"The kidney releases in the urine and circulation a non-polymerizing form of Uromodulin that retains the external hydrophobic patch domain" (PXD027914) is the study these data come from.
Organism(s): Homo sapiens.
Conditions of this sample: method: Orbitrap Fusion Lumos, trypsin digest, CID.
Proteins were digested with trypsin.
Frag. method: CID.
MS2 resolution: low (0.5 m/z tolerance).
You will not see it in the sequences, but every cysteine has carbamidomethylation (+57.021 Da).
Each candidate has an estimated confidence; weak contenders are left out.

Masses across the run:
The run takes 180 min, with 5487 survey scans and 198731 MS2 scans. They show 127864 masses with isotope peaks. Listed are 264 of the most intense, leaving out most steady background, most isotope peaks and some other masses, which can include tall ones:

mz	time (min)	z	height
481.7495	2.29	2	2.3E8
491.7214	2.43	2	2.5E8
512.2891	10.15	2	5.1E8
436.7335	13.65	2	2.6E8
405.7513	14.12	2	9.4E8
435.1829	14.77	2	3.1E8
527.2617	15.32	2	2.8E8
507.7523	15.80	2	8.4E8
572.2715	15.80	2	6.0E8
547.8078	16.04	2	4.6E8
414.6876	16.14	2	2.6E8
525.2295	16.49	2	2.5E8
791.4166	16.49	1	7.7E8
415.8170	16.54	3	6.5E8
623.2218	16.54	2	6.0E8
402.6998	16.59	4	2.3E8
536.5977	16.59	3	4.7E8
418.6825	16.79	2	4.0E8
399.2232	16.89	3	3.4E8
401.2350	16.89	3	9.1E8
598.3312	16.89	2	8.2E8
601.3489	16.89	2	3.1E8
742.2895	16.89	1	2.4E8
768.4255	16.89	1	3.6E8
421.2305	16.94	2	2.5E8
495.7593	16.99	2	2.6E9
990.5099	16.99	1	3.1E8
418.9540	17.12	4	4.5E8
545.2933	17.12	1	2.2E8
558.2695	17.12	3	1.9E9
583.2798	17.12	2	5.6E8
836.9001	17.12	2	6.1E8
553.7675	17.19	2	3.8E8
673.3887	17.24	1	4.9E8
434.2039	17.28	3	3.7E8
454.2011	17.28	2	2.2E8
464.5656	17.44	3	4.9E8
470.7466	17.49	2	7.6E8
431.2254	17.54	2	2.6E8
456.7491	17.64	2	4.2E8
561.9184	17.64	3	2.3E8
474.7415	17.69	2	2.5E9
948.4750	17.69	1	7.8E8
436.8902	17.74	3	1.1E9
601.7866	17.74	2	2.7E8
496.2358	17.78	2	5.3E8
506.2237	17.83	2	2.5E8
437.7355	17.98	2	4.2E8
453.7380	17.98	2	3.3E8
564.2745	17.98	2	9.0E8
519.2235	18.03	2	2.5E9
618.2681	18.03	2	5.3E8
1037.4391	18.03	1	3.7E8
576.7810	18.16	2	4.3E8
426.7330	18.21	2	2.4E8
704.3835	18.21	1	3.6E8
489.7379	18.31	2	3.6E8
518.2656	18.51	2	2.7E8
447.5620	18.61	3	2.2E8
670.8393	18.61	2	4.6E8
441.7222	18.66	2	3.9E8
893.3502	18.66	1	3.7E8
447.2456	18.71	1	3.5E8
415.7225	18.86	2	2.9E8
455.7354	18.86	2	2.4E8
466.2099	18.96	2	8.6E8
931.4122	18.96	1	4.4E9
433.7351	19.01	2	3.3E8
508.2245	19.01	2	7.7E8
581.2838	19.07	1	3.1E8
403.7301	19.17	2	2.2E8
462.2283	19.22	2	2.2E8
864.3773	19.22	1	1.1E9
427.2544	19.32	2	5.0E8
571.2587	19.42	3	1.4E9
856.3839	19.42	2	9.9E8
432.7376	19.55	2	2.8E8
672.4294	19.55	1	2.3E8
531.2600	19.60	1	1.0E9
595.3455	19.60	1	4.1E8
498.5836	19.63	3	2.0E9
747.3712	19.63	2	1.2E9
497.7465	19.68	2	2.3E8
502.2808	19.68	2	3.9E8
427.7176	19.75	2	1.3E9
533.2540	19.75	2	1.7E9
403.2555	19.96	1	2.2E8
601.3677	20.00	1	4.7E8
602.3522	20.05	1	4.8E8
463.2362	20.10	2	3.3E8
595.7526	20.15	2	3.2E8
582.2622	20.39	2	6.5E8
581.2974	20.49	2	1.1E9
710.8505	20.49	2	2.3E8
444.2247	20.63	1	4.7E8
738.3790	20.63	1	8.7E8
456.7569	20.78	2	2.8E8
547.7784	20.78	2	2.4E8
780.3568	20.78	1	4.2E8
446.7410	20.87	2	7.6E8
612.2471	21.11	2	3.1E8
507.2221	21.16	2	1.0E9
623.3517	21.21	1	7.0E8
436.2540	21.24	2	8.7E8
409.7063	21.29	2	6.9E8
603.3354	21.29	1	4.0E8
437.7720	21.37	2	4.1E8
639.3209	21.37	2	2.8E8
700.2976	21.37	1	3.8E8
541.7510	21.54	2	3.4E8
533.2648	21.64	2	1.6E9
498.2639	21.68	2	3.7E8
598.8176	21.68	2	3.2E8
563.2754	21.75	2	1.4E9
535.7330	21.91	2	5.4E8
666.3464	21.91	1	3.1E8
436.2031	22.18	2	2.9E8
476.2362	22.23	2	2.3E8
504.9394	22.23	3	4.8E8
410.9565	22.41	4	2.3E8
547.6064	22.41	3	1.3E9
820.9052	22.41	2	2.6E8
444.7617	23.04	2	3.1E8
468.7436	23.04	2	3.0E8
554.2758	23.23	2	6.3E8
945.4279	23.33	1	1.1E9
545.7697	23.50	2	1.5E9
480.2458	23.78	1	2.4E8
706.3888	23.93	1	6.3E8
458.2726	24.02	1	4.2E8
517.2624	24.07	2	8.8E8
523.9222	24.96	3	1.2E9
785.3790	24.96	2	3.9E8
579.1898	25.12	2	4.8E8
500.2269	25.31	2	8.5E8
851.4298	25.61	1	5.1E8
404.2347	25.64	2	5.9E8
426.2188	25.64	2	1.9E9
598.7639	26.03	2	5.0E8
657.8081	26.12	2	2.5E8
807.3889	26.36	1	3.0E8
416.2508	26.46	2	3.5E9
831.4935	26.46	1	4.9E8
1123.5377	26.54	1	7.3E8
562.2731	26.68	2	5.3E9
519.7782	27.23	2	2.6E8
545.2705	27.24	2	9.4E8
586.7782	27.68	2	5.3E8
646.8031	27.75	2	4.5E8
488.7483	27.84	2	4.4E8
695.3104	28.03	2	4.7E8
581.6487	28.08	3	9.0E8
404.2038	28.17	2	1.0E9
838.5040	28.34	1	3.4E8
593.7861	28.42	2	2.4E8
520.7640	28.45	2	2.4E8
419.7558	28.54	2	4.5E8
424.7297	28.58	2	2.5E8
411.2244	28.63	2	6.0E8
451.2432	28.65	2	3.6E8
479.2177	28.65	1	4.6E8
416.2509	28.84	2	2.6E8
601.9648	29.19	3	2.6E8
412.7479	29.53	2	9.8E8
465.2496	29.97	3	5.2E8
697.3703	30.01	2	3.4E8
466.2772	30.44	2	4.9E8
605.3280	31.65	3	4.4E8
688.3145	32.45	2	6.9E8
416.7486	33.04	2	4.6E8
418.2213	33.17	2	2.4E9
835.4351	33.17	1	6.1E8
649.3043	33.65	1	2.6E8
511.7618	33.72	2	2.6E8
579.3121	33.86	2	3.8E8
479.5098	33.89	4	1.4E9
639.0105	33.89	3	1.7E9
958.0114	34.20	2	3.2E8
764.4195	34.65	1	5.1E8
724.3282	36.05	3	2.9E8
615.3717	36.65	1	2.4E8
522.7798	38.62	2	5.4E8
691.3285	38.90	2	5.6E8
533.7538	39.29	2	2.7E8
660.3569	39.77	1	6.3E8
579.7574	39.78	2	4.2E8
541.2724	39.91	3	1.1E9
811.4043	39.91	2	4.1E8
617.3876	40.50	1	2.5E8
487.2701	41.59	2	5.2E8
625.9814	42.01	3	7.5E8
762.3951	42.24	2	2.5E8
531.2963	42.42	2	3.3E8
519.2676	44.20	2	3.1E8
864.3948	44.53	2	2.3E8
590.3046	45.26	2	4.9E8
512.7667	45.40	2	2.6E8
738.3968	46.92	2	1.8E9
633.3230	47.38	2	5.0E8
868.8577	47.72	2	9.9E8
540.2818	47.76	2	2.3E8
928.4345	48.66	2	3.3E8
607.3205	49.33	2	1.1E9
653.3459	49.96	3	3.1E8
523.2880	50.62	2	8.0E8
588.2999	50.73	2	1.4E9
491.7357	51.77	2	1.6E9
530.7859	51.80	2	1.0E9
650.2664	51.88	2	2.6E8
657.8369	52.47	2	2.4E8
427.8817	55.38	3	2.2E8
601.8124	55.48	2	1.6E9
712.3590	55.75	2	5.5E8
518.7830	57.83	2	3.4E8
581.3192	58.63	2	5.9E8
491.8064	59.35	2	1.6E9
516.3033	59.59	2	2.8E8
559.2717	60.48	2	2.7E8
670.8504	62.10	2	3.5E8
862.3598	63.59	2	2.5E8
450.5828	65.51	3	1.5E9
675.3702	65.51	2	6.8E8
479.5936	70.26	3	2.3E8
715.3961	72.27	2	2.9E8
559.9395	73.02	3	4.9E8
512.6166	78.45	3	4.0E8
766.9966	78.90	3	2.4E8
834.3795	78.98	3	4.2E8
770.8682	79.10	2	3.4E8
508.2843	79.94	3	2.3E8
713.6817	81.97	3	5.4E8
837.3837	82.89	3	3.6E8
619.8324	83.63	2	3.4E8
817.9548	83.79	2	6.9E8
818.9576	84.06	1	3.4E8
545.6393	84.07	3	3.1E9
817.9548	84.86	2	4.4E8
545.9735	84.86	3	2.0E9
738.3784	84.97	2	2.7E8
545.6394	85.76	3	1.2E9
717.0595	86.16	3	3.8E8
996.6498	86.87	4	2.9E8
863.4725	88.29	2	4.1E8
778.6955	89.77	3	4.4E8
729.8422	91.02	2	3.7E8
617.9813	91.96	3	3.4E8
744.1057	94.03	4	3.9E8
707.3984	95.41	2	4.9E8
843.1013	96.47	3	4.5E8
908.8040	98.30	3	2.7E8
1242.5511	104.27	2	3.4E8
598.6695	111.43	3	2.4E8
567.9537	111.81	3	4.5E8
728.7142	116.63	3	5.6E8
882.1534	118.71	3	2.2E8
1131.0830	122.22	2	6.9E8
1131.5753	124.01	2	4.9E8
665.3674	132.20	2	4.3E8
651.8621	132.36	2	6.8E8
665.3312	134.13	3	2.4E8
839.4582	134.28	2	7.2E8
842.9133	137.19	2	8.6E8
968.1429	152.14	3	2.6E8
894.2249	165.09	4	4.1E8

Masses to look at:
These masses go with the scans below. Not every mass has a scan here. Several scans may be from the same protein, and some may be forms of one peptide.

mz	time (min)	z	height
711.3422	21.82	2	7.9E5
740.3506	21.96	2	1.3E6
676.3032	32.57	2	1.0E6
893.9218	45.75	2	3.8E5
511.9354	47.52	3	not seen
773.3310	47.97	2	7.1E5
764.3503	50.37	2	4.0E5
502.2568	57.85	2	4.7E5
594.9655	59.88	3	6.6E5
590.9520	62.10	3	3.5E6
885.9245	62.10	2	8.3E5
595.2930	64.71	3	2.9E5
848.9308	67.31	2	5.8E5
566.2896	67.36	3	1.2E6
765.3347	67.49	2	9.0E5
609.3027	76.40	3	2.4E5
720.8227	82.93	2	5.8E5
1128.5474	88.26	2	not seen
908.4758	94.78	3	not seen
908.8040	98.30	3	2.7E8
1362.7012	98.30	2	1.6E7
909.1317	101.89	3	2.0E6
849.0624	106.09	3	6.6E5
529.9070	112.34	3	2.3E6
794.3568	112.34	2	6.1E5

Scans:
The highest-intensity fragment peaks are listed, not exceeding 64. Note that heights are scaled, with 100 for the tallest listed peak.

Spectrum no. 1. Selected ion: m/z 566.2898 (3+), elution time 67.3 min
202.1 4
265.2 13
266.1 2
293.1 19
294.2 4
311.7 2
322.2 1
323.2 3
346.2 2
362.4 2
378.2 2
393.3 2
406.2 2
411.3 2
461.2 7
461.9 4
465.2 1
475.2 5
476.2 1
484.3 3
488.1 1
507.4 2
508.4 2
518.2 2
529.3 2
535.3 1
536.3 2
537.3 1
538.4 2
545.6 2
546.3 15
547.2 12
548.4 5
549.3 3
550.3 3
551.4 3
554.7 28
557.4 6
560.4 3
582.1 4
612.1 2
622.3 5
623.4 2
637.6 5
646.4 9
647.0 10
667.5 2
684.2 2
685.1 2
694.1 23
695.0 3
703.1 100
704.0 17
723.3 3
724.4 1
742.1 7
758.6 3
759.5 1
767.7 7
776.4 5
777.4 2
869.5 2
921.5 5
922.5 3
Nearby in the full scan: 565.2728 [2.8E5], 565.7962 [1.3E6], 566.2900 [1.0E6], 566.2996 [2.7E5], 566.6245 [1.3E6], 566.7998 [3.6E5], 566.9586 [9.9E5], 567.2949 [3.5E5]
Assignment: YEIEKIPTTFENGR (0.99)
Source protein: Apolipoprotein D (APOD, P05090)
Fragment assignments:
y12++: 703.1
y12-H2O++: 694.1
b2: 293.1
a2: 265.2
y11++ or b5-NH3: 646.4
y8++: 461.2
y5: 622.3
y8: 921.5
y4: 475.2
b6: 776.4
y6: 723.3
y8 M+1: 922.5
b3: 406.2
y3: 346.2
b6 M+1: 777.4
y5 M+1: 623.4
y6 M+1: 724.4
y4 M+1: 476.2

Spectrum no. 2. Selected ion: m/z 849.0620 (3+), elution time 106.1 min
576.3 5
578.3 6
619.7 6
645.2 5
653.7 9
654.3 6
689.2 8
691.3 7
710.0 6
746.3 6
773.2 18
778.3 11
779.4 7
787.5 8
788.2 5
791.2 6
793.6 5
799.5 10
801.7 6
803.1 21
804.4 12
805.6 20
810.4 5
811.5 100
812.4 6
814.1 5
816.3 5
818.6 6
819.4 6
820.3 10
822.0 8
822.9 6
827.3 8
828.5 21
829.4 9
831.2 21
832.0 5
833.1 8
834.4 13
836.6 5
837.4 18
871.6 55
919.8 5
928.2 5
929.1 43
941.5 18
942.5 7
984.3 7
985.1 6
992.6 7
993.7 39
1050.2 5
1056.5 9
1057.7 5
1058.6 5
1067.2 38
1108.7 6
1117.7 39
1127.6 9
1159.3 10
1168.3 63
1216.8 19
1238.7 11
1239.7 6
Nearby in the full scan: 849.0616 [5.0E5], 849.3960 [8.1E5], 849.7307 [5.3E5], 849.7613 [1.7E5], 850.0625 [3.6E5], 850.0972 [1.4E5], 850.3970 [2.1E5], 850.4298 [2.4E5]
Assignment: IPTTFEN(deam)GRCIQAN(deam)YSLMENGK (0.95)
Source protein: Apolipoprotein D (APOD, P05090)
Fragment assignments:
y21+++: 811.5
y20++: 1168.3
y15++: 871.6
y16++: 929.1
y19++: 1117.7
y17++: 993.7
y18++: 1067.2
b14++: 803.1
y21++: 1216.8
y8: 941.5
b7: 804.4
y7: 778.3
y10: 1127.6
y9: 1056.5
b6: 689.2
y6: 691.3
y8 M+1: 942.5
b12++: 710.0
y5: 578.3
b16++: 928.2
b18++: 1050.2

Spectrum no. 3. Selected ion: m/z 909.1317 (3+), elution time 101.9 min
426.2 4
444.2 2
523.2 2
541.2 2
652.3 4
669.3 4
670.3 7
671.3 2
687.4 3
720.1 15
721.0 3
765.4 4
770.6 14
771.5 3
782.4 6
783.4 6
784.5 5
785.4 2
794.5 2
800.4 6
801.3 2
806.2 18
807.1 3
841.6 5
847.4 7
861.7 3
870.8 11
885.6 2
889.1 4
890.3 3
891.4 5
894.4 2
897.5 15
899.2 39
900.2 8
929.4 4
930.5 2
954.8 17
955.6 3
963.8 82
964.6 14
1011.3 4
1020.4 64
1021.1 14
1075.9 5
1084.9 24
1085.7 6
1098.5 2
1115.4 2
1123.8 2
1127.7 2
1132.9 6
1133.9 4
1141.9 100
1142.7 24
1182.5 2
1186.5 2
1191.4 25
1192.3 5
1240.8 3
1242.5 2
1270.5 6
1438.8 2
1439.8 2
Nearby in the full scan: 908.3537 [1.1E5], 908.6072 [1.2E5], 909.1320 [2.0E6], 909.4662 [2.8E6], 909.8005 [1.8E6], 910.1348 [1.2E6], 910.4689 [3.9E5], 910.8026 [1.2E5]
Assignment: ADGTVNQ(deam)IEGEATPVN(deam)LTEPAKLEVK (0.55); or ADGTVN(deam)QIEGEATPVN(deam)LTEPAKLEVK (0.40)
Same sequence; the site is what is uncertain.
Source protein: Apolipoprotein D (APOD, P05090)
Fragment assignments (top candidate):
y21++: 1141.9
y18++: 963.8
y19++ or b20++: 1020.4
y17++: 899.2
y22++: 1191.4
y20++: 1084.9
y15++: 806.2
y18-H2O++: 954.8
y13++: 720.1
y14++: 770.6
y16++: 870.8
b8-H2O: 782.4
b8: 800.4
b5-H2O: 426.2
b9: 929.4
b24++: 1240.8
y10: 1127.7
b11: 1115.4
b5: 444.2
b6-NH3: 541.2
b8 M+1: 801.3
y13 M+1: 1439.8
y13: 1438.8
b9 M+1: 930.5
b12: 1186.5

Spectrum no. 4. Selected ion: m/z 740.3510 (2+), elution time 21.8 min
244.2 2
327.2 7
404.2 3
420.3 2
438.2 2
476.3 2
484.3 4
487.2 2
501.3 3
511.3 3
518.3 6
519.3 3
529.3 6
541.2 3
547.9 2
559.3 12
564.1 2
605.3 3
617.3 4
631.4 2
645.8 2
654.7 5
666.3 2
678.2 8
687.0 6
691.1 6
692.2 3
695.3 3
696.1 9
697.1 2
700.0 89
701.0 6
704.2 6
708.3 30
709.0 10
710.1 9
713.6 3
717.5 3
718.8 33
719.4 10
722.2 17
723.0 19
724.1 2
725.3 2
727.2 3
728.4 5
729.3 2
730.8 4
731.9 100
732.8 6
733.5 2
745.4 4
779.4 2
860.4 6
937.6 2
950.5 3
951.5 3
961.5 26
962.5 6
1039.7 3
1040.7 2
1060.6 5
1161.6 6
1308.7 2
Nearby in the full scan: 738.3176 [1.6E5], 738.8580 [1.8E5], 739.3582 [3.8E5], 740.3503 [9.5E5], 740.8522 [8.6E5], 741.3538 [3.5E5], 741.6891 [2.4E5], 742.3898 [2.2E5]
Assignment: (carb)-KM(ox)TVTDQVNCPK (0.90)
Source protein: Apolipoprotein D (APOD, P05090)
Fragment assignments:
y8: 961.5
y4: 518.3
y7: 860.4
b8: 962.5
y10: 1161.6
y6-NH3: 728.4
y9: 1060.6
y6: 745.4
y5: 617.3
b6-H2O: 717.5
b4: 519.3
y3: 404.2
y2: 244.2
b3: 420.3
y6-NH3 M+1: 729.3
y11: 1308.7

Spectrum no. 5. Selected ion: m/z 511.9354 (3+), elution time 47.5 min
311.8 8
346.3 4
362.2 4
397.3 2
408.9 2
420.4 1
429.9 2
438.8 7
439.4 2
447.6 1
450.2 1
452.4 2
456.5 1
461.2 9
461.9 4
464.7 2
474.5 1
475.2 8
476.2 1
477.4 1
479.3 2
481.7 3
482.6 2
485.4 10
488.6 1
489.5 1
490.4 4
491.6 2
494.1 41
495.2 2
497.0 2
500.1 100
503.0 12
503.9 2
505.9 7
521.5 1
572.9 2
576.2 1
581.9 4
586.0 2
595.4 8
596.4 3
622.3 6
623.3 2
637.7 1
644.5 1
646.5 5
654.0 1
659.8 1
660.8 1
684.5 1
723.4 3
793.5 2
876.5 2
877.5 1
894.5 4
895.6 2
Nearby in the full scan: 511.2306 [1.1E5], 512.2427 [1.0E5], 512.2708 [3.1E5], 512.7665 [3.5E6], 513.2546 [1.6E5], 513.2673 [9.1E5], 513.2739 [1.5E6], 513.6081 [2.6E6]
Against scan 1, this peptide measures about 163.06 Da lighter. Recurring here: scan 1's y3, y4, y5, y6 and y8++.
Assignment: EIEKIPTTFENGR (0.99)
Source protein: Apolipoprotein D (APOD, P05090)
Fragment assignments:
b4: 500.1
y8++: 461.2
y4: 475.2
y5: 622.3
y11++: 646.5
y6++: 362.2
b8-H2O: 894.5
y3: 346.3
y10++: 581.9
y6: 723.4
b7-H2O: 793.5
y5 M+1: 623.3
b8-H2O M+1: 895.6
y4 M+1: 476.2

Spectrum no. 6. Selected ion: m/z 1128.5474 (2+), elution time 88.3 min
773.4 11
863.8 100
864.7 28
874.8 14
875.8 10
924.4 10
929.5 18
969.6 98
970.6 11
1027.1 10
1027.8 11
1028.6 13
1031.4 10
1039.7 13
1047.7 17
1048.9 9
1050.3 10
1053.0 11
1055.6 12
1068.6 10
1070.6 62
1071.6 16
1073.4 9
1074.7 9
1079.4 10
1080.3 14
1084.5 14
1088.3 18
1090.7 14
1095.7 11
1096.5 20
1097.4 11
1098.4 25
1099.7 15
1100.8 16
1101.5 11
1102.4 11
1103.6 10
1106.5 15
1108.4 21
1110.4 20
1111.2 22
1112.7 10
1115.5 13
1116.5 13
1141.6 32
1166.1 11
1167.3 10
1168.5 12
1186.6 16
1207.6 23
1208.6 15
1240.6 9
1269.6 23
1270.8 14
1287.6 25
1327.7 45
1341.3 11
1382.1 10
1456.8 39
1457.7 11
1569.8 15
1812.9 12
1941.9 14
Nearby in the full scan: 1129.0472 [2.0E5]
Assignment: ADGTVN(deam)QIEGEATPVN(deam)LTEPAK (0.60); or ADGTVNQ(deam)IEGEATPVN(deam)LTEPAK (0.30)
Same sequence; the site is what is uncertain.
Source protein: Apolipoprotein D (APOD, P05090)
Fragment assignments (top candidate):
y9: 969.6
y10: 1070.6
y13: 1327.7
y14: 1456.8
y11: 1141.6
b13: 1287.6
b13-H2O: 1269.6
b9: 929.5
b12: 1186.6
y10 M+1: 1071.6
y15: 1569.8
b19: 1941.9
b11: 1115.5
b18 or y17: 1812.9
b12-H2O: 1168.5
y14 M+1: 1457.7
y7: 773.4
y9 M+1: 970.6

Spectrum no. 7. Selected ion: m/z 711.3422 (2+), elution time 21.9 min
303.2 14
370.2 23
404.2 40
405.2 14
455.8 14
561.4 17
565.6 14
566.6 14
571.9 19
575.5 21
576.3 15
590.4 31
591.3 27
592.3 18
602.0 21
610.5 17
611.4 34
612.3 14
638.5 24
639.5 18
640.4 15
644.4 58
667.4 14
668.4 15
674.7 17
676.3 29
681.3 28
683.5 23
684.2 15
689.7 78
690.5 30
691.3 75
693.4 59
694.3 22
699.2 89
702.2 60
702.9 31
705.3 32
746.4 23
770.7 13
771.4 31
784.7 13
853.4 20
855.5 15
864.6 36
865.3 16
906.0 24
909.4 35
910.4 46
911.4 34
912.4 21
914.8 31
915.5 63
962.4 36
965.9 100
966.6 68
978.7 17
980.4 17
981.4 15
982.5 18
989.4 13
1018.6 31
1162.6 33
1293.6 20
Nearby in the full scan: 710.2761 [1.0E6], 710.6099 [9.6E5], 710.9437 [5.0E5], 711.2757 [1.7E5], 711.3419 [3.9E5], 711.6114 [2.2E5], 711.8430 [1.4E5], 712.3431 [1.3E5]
Assignment: KMTVTDQVN(deam)CPK (0.55)
Source protein: Apolipoprotein D (APOD, P05090), if the peptide is right
Fragment assignments:
p-H2O++: 702.2
y3: 404.2
y8: 962.4
y10: 1162.6
b9: 1018.6
b6: 676.3
b11++ or y11-H2O++: 638.5
y6: 746.4
y11: 1293.6
b5: 561.4
y3 M+1: 405.2

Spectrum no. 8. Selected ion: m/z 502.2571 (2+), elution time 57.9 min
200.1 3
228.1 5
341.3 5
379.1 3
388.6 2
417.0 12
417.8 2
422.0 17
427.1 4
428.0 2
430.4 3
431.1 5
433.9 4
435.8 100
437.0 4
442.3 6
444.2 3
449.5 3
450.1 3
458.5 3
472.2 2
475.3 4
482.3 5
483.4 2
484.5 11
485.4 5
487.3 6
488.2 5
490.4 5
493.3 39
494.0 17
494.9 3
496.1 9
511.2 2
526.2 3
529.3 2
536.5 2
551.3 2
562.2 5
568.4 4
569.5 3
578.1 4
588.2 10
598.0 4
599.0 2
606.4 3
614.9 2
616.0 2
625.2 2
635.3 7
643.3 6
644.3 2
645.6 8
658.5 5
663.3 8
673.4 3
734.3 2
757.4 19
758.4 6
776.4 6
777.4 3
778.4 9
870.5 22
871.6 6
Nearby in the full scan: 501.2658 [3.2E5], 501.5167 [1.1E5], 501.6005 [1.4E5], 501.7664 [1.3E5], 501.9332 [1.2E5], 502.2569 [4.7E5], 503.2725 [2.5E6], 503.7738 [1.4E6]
Assignment: NILTSNNID (0.99)
Source protein: Apolipoprotein D (APOD, P05090)
Fragment assignments:
p-H2O++: 493.3
b8: 870.5
b7: 757.4
y6: 663.3
b8 M+1: 871.6
y7: 776.4
b4: 442.3
b6: 643.3
b3: 341.3
b2: 228.1
y5: 562.2
a2: 200.1
y7 M+1: 777.4
b6-H2O: 625.2
b6 M+1: 644.3
b5: 529.3

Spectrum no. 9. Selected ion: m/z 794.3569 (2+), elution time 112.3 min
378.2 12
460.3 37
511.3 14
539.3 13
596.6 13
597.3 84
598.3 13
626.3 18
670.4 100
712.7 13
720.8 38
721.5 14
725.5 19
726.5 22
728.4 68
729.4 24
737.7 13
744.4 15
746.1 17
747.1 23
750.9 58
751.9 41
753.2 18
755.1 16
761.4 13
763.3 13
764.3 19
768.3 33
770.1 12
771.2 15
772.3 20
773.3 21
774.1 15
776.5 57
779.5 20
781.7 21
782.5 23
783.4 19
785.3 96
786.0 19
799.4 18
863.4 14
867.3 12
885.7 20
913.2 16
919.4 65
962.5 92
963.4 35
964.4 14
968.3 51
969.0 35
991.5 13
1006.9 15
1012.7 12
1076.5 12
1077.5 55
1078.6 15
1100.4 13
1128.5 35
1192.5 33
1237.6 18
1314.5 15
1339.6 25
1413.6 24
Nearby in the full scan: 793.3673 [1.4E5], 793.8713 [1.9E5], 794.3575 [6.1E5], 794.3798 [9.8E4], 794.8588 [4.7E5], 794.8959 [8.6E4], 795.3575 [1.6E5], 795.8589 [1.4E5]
Assignment: FTFDDYAMHWVR (0.99)
Source protein: Immunoglobulin heavy variable 3-43D (IGHV3-43D, P0DP04) (or a close relative)
Fragment assignments:
y10++: 670.4
p-H2O++: 785.3
y7: 962.5
y4: 597.3
y5: 728.4
y8: 1077.5
y11++: 720.8
y3: 460.3
y7 M+1: 963.4
b9: 1128.5
y9: 1192.5
y10: 1339.6
b11: 1413.6
y5 M+1: 729.4
y6: 799.4
b5: 626.3
b6-H2O: 771.2
b10: 1314.5
y8 M+1: 1078.6
b4: 511.3
y8++: 539.3
b8: 991.5
b3-H2O: 378.2

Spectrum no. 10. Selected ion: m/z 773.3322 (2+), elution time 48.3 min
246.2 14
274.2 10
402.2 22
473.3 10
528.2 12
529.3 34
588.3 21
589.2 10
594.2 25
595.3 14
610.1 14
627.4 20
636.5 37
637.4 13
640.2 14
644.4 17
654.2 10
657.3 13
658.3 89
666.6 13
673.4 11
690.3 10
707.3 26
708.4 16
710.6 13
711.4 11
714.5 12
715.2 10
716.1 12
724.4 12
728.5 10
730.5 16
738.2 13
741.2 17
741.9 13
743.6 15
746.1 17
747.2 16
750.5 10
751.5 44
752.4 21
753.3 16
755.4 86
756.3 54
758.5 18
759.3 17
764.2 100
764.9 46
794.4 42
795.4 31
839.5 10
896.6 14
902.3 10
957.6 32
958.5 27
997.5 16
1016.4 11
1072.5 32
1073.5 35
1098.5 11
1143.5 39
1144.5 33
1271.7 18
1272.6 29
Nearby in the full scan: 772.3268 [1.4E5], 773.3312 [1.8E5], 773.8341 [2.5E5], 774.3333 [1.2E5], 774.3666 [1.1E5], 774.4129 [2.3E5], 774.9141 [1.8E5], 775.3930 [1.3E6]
Assignment: CIQAN(deam)YSLM(ox)EN(deam)GK (0.98)
Source protein: Apolipoprotein D (APOD, P05090)
Fragment assignments:
p-H2O++: 764.2
b6: 751.5
y9: 1073.5
y10: 1144.5
y7: 795.4
y11: 1272.6
y8: 958.5
b3: 402.2
b6 M+1: 752.4
b5: 588.3
y6: 708.4
a2: 246.2
y5: 595.3
b9: 1098.5
b4: 473.3
b2: 274.2
b5 M+1: 589.2

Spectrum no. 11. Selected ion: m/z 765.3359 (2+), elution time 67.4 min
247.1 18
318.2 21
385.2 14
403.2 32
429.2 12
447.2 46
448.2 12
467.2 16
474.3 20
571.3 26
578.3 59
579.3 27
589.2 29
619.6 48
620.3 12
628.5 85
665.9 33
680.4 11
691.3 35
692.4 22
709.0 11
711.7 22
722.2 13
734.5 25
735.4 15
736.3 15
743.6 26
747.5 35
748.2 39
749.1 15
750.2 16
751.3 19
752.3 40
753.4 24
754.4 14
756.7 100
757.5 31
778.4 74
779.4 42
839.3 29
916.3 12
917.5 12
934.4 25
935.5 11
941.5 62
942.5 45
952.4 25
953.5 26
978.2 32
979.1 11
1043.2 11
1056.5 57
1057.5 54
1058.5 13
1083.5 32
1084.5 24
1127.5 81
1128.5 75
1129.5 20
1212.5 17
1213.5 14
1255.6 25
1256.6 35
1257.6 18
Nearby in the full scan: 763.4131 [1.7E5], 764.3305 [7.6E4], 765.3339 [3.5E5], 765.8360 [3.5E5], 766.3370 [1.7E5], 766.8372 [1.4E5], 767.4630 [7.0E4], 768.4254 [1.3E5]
Relative to scan 2, this peptide measures about 1015.51 Da lighter. The peaks in common include scan 2's y5, y6, y7, y8, y9 and y10.
Assignment: CIQ(deam)AN(deam)YSLMENGK (0.95)
Source protein: Apolipoprotein D (APOD, P05090)
Fragment assignments:
p-H2O++: 756.7
y10: 1127.5
y7: 778.4
y8: 941.5
y5: 578.3
y9: 1056.5
y4: 447.2
y8 M+1: 942.5
y7 M+1: 779.4
b6: 752.3
y6: 691.3
y11: 1256.6
b3: 403.2
b9: 1083.5
b5: 589.2
b7: 839.3
y5 M+1: 579.3
b5-H2O: 571.3
b8: 952.4
b8-H2O: 934.4
b9 M+1: 1084.5
b6 M+1: 753.4
y3: 318.2
b4: 474.3
y11 M+1: 1257.6
b10: 1212.5
b10 M+1: 1213.5
b3-H2O: 385.2
y4-H2O: 429.2
y4 M+1: 448.2
b8-H2O M+1: 935.5

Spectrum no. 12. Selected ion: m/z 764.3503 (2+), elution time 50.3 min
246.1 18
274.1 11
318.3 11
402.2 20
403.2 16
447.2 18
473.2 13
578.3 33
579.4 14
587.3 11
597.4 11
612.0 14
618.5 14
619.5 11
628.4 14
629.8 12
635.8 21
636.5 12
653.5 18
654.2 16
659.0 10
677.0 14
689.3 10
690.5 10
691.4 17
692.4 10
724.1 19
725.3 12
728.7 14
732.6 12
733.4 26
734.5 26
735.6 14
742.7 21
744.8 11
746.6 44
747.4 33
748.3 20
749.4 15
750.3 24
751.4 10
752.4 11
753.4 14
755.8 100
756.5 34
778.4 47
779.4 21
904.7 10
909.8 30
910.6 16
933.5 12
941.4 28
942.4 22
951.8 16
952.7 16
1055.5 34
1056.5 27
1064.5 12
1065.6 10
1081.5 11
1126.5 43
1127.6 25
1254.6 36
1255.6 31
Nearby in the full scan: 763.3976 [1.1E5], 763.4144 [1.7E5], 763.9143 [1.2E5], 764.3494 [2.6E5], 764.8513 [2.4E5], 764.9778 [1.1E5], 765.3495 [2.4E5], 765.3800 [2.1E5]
Compared with scan 11, the neutral mass is about 1.97 Da lighter. The peaks in common include scan 11's y3, y4, y5, y6, y7 and y8.
Assignment: CIQANYSLMENGK (0.99)
Source protein: Apolipoprotein D (APOD, P05090)
Fragment assignments:
p-H2O++: 755.8
y7: 778.4
y10: 1126.5
y11: 1254.6
y9: 1055.5
y5: 578.3
y11 M+1: 1255.6
y8: 941.4
y9 M+1: 1056.5
b6-NH3: 733.4
y10 M+1: 1127.6
b6: 750.3
y7 M+1: 779.4
b3: 402.2
a2: 246.1
y4: 447.2
y6: 691.4
y5 M+1: 579.4
b4: 473.2
b9-NH3: 1064.5
b8-NH3: 933.5
b5: 587.3
b2: 274.1
y3: 318.3
b9: 1081.5
b9-NH3 M+1: 1065.6
b6 M+1: 751.4

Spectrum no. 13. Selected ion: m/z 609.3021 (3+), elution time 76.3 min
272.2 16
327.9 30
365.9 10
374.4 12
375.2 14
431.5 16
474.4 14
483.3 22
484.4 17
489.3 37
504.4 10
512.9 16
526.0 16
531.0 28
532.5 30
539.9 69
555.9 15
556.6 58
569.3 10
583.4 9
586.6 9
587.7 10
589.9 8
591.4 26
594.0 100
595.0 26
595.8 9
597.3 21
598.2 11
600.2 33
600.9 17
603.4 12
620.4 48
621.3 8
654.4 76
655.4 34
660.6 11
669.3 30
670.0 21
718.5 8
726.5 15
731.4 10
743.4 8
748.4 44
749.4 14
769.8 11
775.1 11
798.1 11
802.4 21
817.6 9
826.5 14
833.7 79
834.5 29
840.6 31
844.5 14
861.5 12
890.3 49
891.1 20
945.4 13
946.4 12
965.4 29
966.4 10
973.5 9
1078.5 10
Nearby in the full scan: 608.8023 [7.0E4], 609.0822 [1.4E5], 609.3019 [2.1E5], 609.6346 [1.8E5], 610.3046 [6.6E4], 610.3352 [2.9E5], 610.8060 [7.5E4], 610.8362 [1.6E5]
Assignment: (carb)-DNSKNSLYLQMNSLR (0.80)
Source protein: Immunoglobulin heavy variable 3-43D (IGHV3-43D, P0DP04) (or a close relative), if the peptide is right
Fragment assignments:
b9++: 539.9
y5: 620.4
y6: 748.4
y4: 489.3
b11++: 669.3
b8: 965.4
b8++: 483.3
y11++: 670.0
b7: 802.4
y7++: 431.5
y8++: 512.9
b12++: 726.5
y6 M+1: 749.4
y3: 375.2
b14++: 826.5
y7-NH3: 844.5
b8-H2O++: 474.4
y7: 861.5
b13++: 769.8
y6-NH3: 731.4
b8 M+1: 966.4
y9++: 569.3
b9: 1078.5
y5 M+1: 621.3

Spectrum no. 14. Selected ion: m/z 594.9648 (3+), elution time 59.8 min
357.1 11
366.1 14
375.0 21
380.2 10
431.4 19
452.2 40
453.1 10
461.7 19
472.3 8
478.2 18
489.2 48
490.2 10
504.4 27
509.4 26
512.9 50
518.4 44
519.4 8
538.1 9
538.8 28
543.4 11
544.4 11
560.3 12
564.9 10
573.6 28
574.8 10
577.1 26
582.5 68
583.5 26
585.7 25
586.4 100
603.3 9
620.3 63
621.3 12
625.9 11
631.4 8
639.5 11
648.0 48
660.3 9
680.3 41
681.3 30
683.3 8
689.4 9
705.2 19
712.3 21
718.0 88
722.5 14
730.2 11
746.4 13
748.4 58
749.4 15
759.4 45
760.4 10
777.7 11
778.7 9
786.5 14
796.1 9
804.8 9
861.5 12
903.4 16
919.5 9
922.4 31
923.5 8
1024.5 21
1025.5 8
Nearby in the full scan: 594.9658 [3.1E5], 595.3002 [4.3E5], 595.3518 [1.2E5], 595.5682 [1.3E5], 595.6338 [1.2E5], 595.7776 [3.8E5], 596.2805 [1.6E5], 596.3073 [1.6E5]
Assignment: DNSKNSLYLQMNSLR (0.99)
Source protein: Immunoglobulin heavy variable 3-43D (IGHV3-43D, P0DP04) (or a close relative)
Fragment assignments:
b10++: 582.5
y5: 620.3
y6: 748.4
y8++: 512.9
y4: 489.2
b11++: 648.0
b7: 759.4
b9++: 518.4
b8: 922.4
y8: 1024.5
y7++: 431.4
b8++: 461.7
y6 M+1: 749.4
y5 M+1: 621.3
y7: 861.5
y13++: 777.7
b7++: 380.2
y4 M+1: 490.2
b7 M+1: 760.4
y5-NH3: 603.3
y4-NH3: 472.3
y8 M+1: 1025.5
b8 M+1: 923.5

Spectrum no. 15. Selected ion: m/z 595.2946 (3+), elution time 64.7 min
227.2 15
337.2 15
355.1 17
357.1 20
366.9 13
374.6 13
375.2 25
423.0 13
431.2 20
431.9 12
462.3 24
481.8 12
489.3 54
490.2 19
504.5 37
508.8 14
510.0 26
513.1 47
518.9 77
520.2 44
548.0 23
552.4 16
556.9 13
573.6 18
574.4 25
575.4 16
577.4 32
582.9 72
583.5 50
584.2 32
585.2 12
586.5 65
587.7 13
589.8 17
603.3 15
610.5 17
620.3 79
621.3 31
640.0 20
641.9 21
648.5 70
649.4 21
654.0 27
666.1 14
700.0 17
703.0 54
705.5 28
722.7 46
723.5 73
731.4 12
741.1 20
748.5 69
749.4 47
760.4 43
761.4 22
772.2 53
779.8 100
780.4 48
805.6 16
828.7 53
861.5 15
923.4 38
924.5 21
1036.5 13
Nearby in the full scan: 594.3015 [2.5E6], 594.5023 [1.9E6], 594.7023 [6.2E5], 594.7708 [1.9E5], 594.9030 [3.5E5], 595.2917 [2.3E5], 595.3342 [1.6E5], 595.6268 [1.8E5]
Assignment: DNSKN(deam)SLYLQMNSLR (0.45); or DN(deam)SKNSLYLQMNSLR (0.45)
Same sequence; the site is what is uncertain.
Source protein: Immunoglobulin heavy variable 3-43D (IGHV3-43D, P0DP04) (or a close relative)
Fragment assignments (top candidate):
y5: 620.3
b9++: 518.9
b10++: 582.9
b11++: 648.5
y6: 748.5
y4: 489.3
y8++: 513.1
b7: 760.4
b8: 923.4
y5 M+1: 621.3
b12++: 705.5
b9-H2O++: 510.0
y3: 375.2
b8++: 462.3
b7 M+1: 761.4
b8 M+1: 924.5
y7++: 431.2
y4 M+1: 490.2
b14++: 805.6
y5-NH3: 603.3
y7: 861.5
b9: 1036.5
y6-NH3: 731.4

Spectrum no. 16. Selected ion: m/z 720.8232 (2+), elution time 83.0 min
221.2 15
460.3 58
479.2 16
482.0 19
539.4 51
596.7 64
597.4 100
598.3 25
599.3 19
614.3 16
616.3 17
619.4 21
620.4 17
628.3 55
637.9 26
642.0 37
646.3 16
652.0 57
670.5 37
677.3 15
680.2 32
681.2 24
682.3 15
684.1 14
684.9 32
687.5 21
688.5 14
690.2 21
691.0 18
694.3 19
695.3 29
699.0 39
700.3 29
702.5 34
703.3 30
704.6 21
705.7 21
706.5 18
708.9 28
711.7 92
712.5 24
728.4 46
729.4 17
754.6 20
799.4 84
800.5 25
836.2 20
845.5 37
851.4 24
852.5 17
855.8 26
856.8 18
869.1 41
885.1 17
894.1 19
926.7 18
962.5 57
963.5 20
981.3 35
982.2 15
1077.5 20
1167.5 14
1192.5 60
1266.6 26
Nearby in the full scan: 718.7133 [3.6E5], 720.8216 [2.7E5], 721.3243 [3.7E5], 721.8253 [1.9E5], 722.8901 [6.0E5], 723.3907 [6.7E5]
Relative to scan 9, this peptide measures about 147.07 Da lighter. Recurring here: that scan's y4, y5, y6, y7, y8, y8++, y9 and y10++. Shifted by that mass: that scan's b5 to 479.2 (b4 here), b9 to 981.3 (b8 here), b10 to 1167.5 (b9 here), b11 to 1266.6 (b10 here).
Assignment: TFDDYAMHWVR (0.99)
Source protein: Immunoglobulin heavy variable 3-43D (IGHV3-43D, P0DP04) (or a close relative)
Fragment assignments:
y4: 597.4
p-H2O++: 711.7
y6: 799.4
y9++: 596.7
y9: 1192.5
y3: 460.3
y7: 962.5
y8++: 539.4
y5: 728.4
y10++: 670.5
b8: 981.3
b6-H2O: 695.3
b10: 1266.6
y4 M+1: 598.3
y6 M+1: 800.5
y7 M+1: 963.5
y8: 1077.5
y7++: 482.0
y5 M+1: 729.4
b4: 479.2
b8 M+1: 982.2
a2: 221.2
b9: 1167.5

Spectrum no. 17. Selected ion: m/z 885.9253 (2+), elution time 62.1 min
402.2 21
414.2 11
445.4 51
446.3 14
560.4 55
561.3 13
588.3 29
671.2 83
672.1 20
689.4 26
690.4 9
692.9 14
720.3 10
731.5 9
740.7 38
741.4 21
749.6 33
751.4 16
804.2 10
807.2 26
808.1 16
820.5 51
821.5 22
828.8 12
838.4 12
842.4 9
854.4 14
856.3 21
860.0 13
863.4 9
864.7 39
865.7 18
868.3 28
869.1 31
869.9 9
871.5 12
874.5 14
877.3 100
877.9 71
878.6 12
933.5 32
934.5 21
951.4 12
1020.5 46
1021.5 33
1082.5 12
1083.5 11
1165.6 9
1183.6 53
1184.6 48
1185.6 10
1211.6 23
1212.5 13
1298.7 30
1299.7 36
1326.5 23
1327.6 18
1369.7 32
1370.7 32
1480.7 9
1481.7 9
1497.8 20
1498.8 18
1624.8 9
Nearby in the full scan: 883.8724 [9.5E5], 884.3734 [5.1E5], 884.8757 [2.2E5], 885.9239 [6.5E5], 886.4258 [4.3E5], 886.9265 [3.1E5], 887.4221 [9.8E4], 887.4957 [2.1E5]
Relative to scan 10, the neutral mass is about 225.19 Da heavier. Shared peaks include scan 10's b3, b5 and b6. Shifted by that mass: that scan's y5 to 820.5 (y7 here), y6 to 933.5 (y8 here), y7 to 1020.5 (y9 here), y8 to 1183.6 (y10 here), y9 to 1298.7 (y11 here).
Assignment: CIQAN(deam)YSLMEN(deam)GKIK (0.99)
Source protein: Apolipoprotein D (APOD, P05090)
Fragment assignments:
p-H2O++: 877.3
y5: 560.4
y10: 1183.6
y7: 820.5
y4: 445.4
y10 M+1: 1184.6
y9: 1020.5
y9 M+1: 1021.5
y13++: 749.6
y12: 1369.7
y8: 933.5
y12 M+1: 1370.7
y11: 1298.7
b5: 588.3
y6: 689.4
b10: 1211.6
b11: 1326.5
y7 M+1: 821.5
y8 M+1: 934.5
b3: 402.2
y13: 1497.8
b11 M+1: 1327.6
y13 M+1: 1498.8
b6: 751.4
y4 M+1: 446.3
y5 M+1: 561.3
b10 M+1: 1212.5
b8: 951.4
b9: 1082.5
b7: 838.4
y13-NH3 M+1: 1481.7
b14: 1624.8
y6 M+1: 690.4
y13-NH3: 1480.7

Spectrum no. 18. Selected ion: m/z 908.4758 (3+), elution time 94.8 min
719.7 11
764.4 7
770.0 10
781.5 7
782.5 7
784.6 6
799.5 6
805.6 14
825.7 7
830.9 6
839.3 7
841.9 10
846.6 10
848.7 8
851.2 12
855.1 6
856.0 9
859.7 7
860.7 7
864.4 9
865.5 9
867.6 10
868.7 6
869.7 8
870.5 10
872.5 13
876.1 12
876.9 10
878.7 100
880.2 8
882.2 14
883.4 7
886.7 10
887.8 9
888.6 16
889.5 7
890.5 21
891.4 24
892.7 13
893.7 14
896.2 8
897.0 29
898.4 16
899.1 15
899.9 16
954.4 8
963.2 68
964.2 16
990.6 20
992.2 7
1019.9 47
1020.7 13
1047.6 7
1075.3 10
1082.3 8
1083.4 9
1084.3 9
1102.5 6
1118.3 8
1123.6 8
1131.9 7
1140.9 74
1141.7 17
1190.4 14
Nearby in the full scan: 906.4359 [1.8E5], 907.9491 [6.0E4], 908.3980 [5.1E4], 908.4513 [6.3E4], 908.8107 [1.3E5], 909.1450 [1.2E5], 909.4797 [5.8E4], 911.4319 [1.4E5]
Assignment: ADGTVNQIEGEATPVNLTEPAKLEVK (0.90)
Source protein: Apolipoprotein D (APOD, P05090)
Fragment assignments:
y21++: 1140.9
y18++: 963.2
y19++: 1019.9
y17++: 898.4
y15++: 805.6
y22++: 1190.4
y13++: 719.7
b17-H2O++ or y24+++: 846.6
y14++: 770.0
b8: 799.5
y7: 784.6

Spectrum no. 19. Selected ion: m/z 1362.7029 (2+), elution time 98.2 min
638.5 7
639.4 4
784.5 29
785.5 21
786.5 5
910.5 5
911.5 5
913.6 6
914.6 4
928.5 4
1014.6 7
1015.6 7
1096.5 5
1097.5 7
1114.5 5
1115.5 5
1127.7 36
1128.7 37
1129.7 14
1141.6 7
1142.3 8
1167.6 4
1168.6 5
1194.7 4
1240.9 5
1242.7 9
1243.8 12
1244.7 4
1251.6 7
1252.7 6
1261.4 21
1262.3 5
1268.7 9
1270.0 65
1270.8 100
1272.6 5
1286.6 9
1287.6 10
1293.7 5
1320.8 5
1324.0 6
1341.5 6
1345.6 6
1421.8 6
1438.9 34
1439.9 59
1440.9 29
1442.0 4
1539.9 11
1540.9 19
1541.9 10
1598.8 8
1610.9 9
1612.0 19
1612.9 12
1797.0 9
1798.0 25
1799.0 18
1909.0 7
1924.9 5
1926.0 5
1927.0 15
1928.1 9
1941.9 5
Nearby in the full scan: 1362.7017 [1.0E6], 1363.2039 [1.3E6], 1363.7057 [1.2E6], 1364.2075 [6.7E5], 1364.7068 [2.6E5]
Assignment: ADGTVNQIEGEATPVN(deam)LTEPAKLEVK (0.95)
Source protein: Apolipoprotein D (APOD, P05090)
Fragment assignments:
y24++: 1270.0
y10: 1127.7
y13: 1438.9
y7: 784.5
y14: 1539.9
y17: 1797.0
b13-H2O: 1268.7
b13: 1286.6
y11: 1242.7
y15: 1610.9
y9: 1014.6
y18-NH3: 1909.0
b11-NH3: 1097.5
y8: 913.6
y13-NH3: 1421.8
b12-NH3: 1168.6
b9-H2O: 910.5
b11-H2O: 1096.5
b11: 1114.5
b12-H2O: 1167.6
b9: 928.5
y8 M+1: 914.6

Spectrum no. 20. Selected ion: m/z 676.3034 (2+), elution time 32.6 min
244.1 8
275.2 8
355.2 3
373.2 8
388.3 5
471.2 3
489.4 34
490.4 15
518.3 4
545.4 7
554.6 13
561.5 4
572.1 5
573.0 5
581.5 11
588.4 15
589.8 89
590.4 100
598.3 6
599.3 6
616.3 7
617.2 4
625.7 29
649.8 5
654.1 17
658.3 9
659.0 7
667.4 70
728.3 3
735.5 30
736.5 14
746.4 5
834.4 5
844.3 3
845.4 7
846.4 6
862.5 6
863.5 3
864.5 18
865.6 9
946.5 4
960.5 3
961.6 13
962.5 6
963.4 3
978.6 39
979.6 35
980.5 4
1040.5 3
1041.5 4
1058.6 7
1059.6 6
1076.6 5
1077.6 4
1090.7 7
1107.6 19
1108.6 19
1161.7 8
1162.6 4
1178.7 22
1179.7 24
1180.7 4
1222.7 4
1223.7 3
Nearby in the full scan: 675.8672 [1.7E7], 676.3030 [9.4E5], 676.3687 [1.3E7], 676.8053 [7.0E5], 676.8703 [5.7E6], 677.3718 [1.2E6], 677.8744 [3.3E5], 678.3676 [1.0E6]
Against scan 4, this peptide measures about 128.10 Da lighter. Shared peaks include scan 4's y2, y4, y8 and y10. Moved by the same mass: scan 4's b8 to 834.4 (b7 here).
Assignment: (carb)-M(ox)TVTDQVNCPK (0.90)
Source protein: Apolipoprotein D (APOD, P05090)
Fragment assignments:
p-H2O++: 667.4
b6: 735.5
b9: 1108.6
b6 M+1: 736.5
y8: 961.6
y10++: 581.5
b2-NH3: 275.2
y10: 1161.7
y2: 244.1
b9-H2O: 1090.7
y8 M+1: 962.5
b7: 834.4
y10 M+1: 1162.6
y4: 518.3

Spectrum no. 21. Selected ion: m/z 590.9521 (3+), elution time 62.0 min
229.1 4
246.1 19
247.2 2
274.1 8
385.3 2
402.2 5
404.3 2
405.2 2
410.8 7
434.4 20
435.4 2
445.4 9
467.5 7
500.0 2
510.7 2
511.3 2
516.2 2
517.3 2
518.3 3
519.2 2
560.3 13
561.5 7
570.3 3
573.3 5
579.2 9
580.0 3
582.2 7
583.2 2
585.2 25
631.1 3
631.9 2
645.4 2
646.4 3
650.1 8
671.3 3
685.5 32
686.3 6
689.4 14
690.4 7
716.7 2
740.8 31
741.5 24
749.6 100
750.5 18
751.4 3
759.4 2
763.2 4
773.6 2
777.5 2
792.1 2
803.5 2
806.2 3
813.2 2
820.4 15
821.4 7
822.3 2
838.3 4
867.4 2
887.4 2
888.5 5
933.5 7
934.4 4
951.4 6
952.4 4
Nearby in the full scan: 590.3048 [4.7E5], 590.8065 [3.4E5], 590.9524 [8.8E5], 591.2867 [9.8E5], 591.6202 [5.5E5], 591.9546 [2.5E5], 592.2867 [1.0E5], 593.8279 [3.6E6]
Same neutral mass as scan 17, at another charge and at about the same time. Recurring here: scan 17's b3, b7, b8, y4, y5, y6, y7 and y13++.
Assignment: CIQAN(deam)YSLMEN(deam)GKIK (0.90)
Source protein: Apolipoprotein D (APOD, P05090)
Fragment assignments:
y13++: 749.6
y12++: 685.5
y13-H2O++ or y13-NH3++: 740.8
p-H2O+++: 585.2
a2: 246.1
y7: 820.4
y6: 689.4
y5: 560.3
y4: 445.4
y11++: 650.1
b2: 274.1
y6 M+1: 690.4
y7 M+1: 821.4
b8: 951.4
b3: 402.2
b8 M+1: 952.4
b7: 838.3
y6-H2O: 671.3

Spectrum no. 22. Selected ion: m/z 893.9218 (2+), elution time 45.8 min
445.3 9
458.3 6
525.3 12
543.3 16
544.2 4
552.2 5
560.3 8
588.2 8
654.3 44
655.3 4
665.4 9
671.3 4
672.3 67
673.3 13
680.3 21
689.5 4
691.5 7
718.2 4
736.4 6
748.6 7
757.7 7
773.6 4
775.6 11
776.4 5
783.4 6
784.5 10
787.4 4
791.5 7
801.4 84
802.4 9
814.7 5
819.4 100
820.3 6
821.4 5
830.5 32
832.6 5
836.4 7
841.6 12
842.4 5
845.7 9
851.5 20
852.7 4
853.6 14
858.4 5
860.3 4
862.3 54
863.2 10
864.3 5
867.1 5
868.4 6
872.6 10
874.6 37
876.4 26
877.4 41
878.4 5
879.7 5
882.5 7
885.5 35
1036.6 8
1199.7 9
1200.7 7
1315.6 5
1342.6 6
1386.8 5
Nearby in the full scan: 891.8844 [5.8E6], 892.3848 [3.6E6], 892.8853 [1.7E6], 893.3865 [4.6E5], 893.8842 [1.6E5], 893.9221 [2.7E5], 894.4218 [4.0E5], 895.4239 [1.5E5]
Compared with scan 17, the neutral mass is about 15.99 Da heavier. Shared peaks include scan 17's b5, y4, y5 and y6. Moved by the same mass: that scan's b11 to 1342.6, y7 to 836.4, y9 to 1036.6, y10 to 1199.7.
Assignment: CIQAN(deam)YSLM(ox)EN(deam)GKIK (0.60); or CIQ(deam)ANYSLM(ox)EN(deam)GKIK (0.35)
Same sequence; the site is what is uncertain.
Source protein: Apolipoprotein D (APOD, P05090)
Fragment assignments (top candidate):
y7-NH3: 819.4
y6-NH3: 672.3
y5-NH3: 543.3
y6-NH3 M+1: 673.3
y4: 445.3
y10: 1199.7
y5: 560.3
y9: 1036.6
b5: 588.2
y10 M+1: 1200.7
y7: 836.4
b11: 1342.6
y6: 689.5
y5-NH3 M+1: 544.2

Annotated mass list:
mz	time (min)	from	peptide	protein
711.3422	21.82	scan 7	KMTVTDQVN(deam)CPK (uncertain)	APOD, if the peptide is right
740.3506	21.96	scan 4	(carb)-KM(ox)TVTDQVNCPK	APOD
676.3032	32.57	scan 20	(carb)-M(ox)TVTDQVNCPK	APOD
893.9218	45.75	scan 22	CIQAN(deam)YSLM(ox)EN(deam)GKIK (site uncertain)	APOD
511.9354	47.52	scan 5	EIEKIPTTFENGR	APOD
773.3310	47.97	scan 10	CIQAN(deam)YSLM(ox)EN(deam)GK	APOD
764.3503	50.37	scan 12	CIQANYSLMENGK	APOD
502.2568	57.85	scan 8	NILTSNNID	APOD
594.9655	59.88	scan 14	DNSKNSLYLQMNSLR	IGHV3-43D (or a close relative)
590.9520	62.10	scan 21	CIQAN(deam)YSLMEN(deam)GKIK	APOD
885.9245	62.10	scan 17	CIQAN(deam)YSLMEN(deam)GKIK	APOD
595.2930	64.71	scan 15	DNSKN(deam)SLYLQMNSLR (site uncertain)	IGHV3-43D (or a close relative)
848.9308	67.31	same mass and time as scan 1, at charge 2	YEIEKIPTTFENGR	APOD
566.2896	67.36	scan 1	YEIEKIPTTFENGR	APOD
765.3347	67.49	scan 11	CIQ(deam)AN(deam)YSLMENGK	APOD
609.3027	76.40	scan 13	(carb)-DNSKNSLYLQMNSLR (uncertain)	IGHV3-43D (or a close relative), if the peptide is right
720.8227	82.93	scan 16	TFDDYAMHWVR	IGHV3-43D (or a close relative)
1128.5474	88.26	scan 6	ADGTVN(deam)QIEGEATPVN(deam)LTEPAK (site uncertain)	APOD
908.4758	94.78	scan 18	ADGTVNQIEGEATPVNLTEPAKLEVK	APOD
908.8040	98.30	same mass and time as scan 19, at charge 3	ADGTVNQIEGEATPVN(deam)LTEPAKLEVK	APOD
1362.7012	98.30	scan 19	ADGTVNQIEGEATPVN(deam)LTEPAKLEVK	APOD
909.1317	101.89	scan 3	ADGTVNQ(deam)IEGEATPVN(deam)LTEPAKLEVK (site uncertain)	APOD
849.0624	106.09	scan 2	IPTTFEN(deam)GRCIQAN(deam)YSLMENGK	APOD
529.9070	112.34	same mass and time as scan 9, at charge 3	FTFDDYAMHWVR	IGHV3-43D (or a close relative)
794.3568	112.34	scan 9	FTFDDYAMHWVR	IGHV3-43D (or a close relative)

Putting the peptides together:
- Scans 1, 2, 3, 4, 5, 6, 8, 10, 11, 12, 17, 18, 19, 20, 21 and 22: 10 peptides of Apolipoprotein D (APOD, P05090). These scans cover residues 47-75, 83-108, 165-173 and 176-187 of its 189 residues. Scan 7 may belong here too.
- Scans 9, 14, 15 and 16: 3 peptides of Immunoglobulin heavy variable 3-43D (IGHV3-43D, P0DP04). These scans cover residues 46-57 and 92-106 of its 118 residues. Each could also come from a close relative. Scan 13 may belong here too.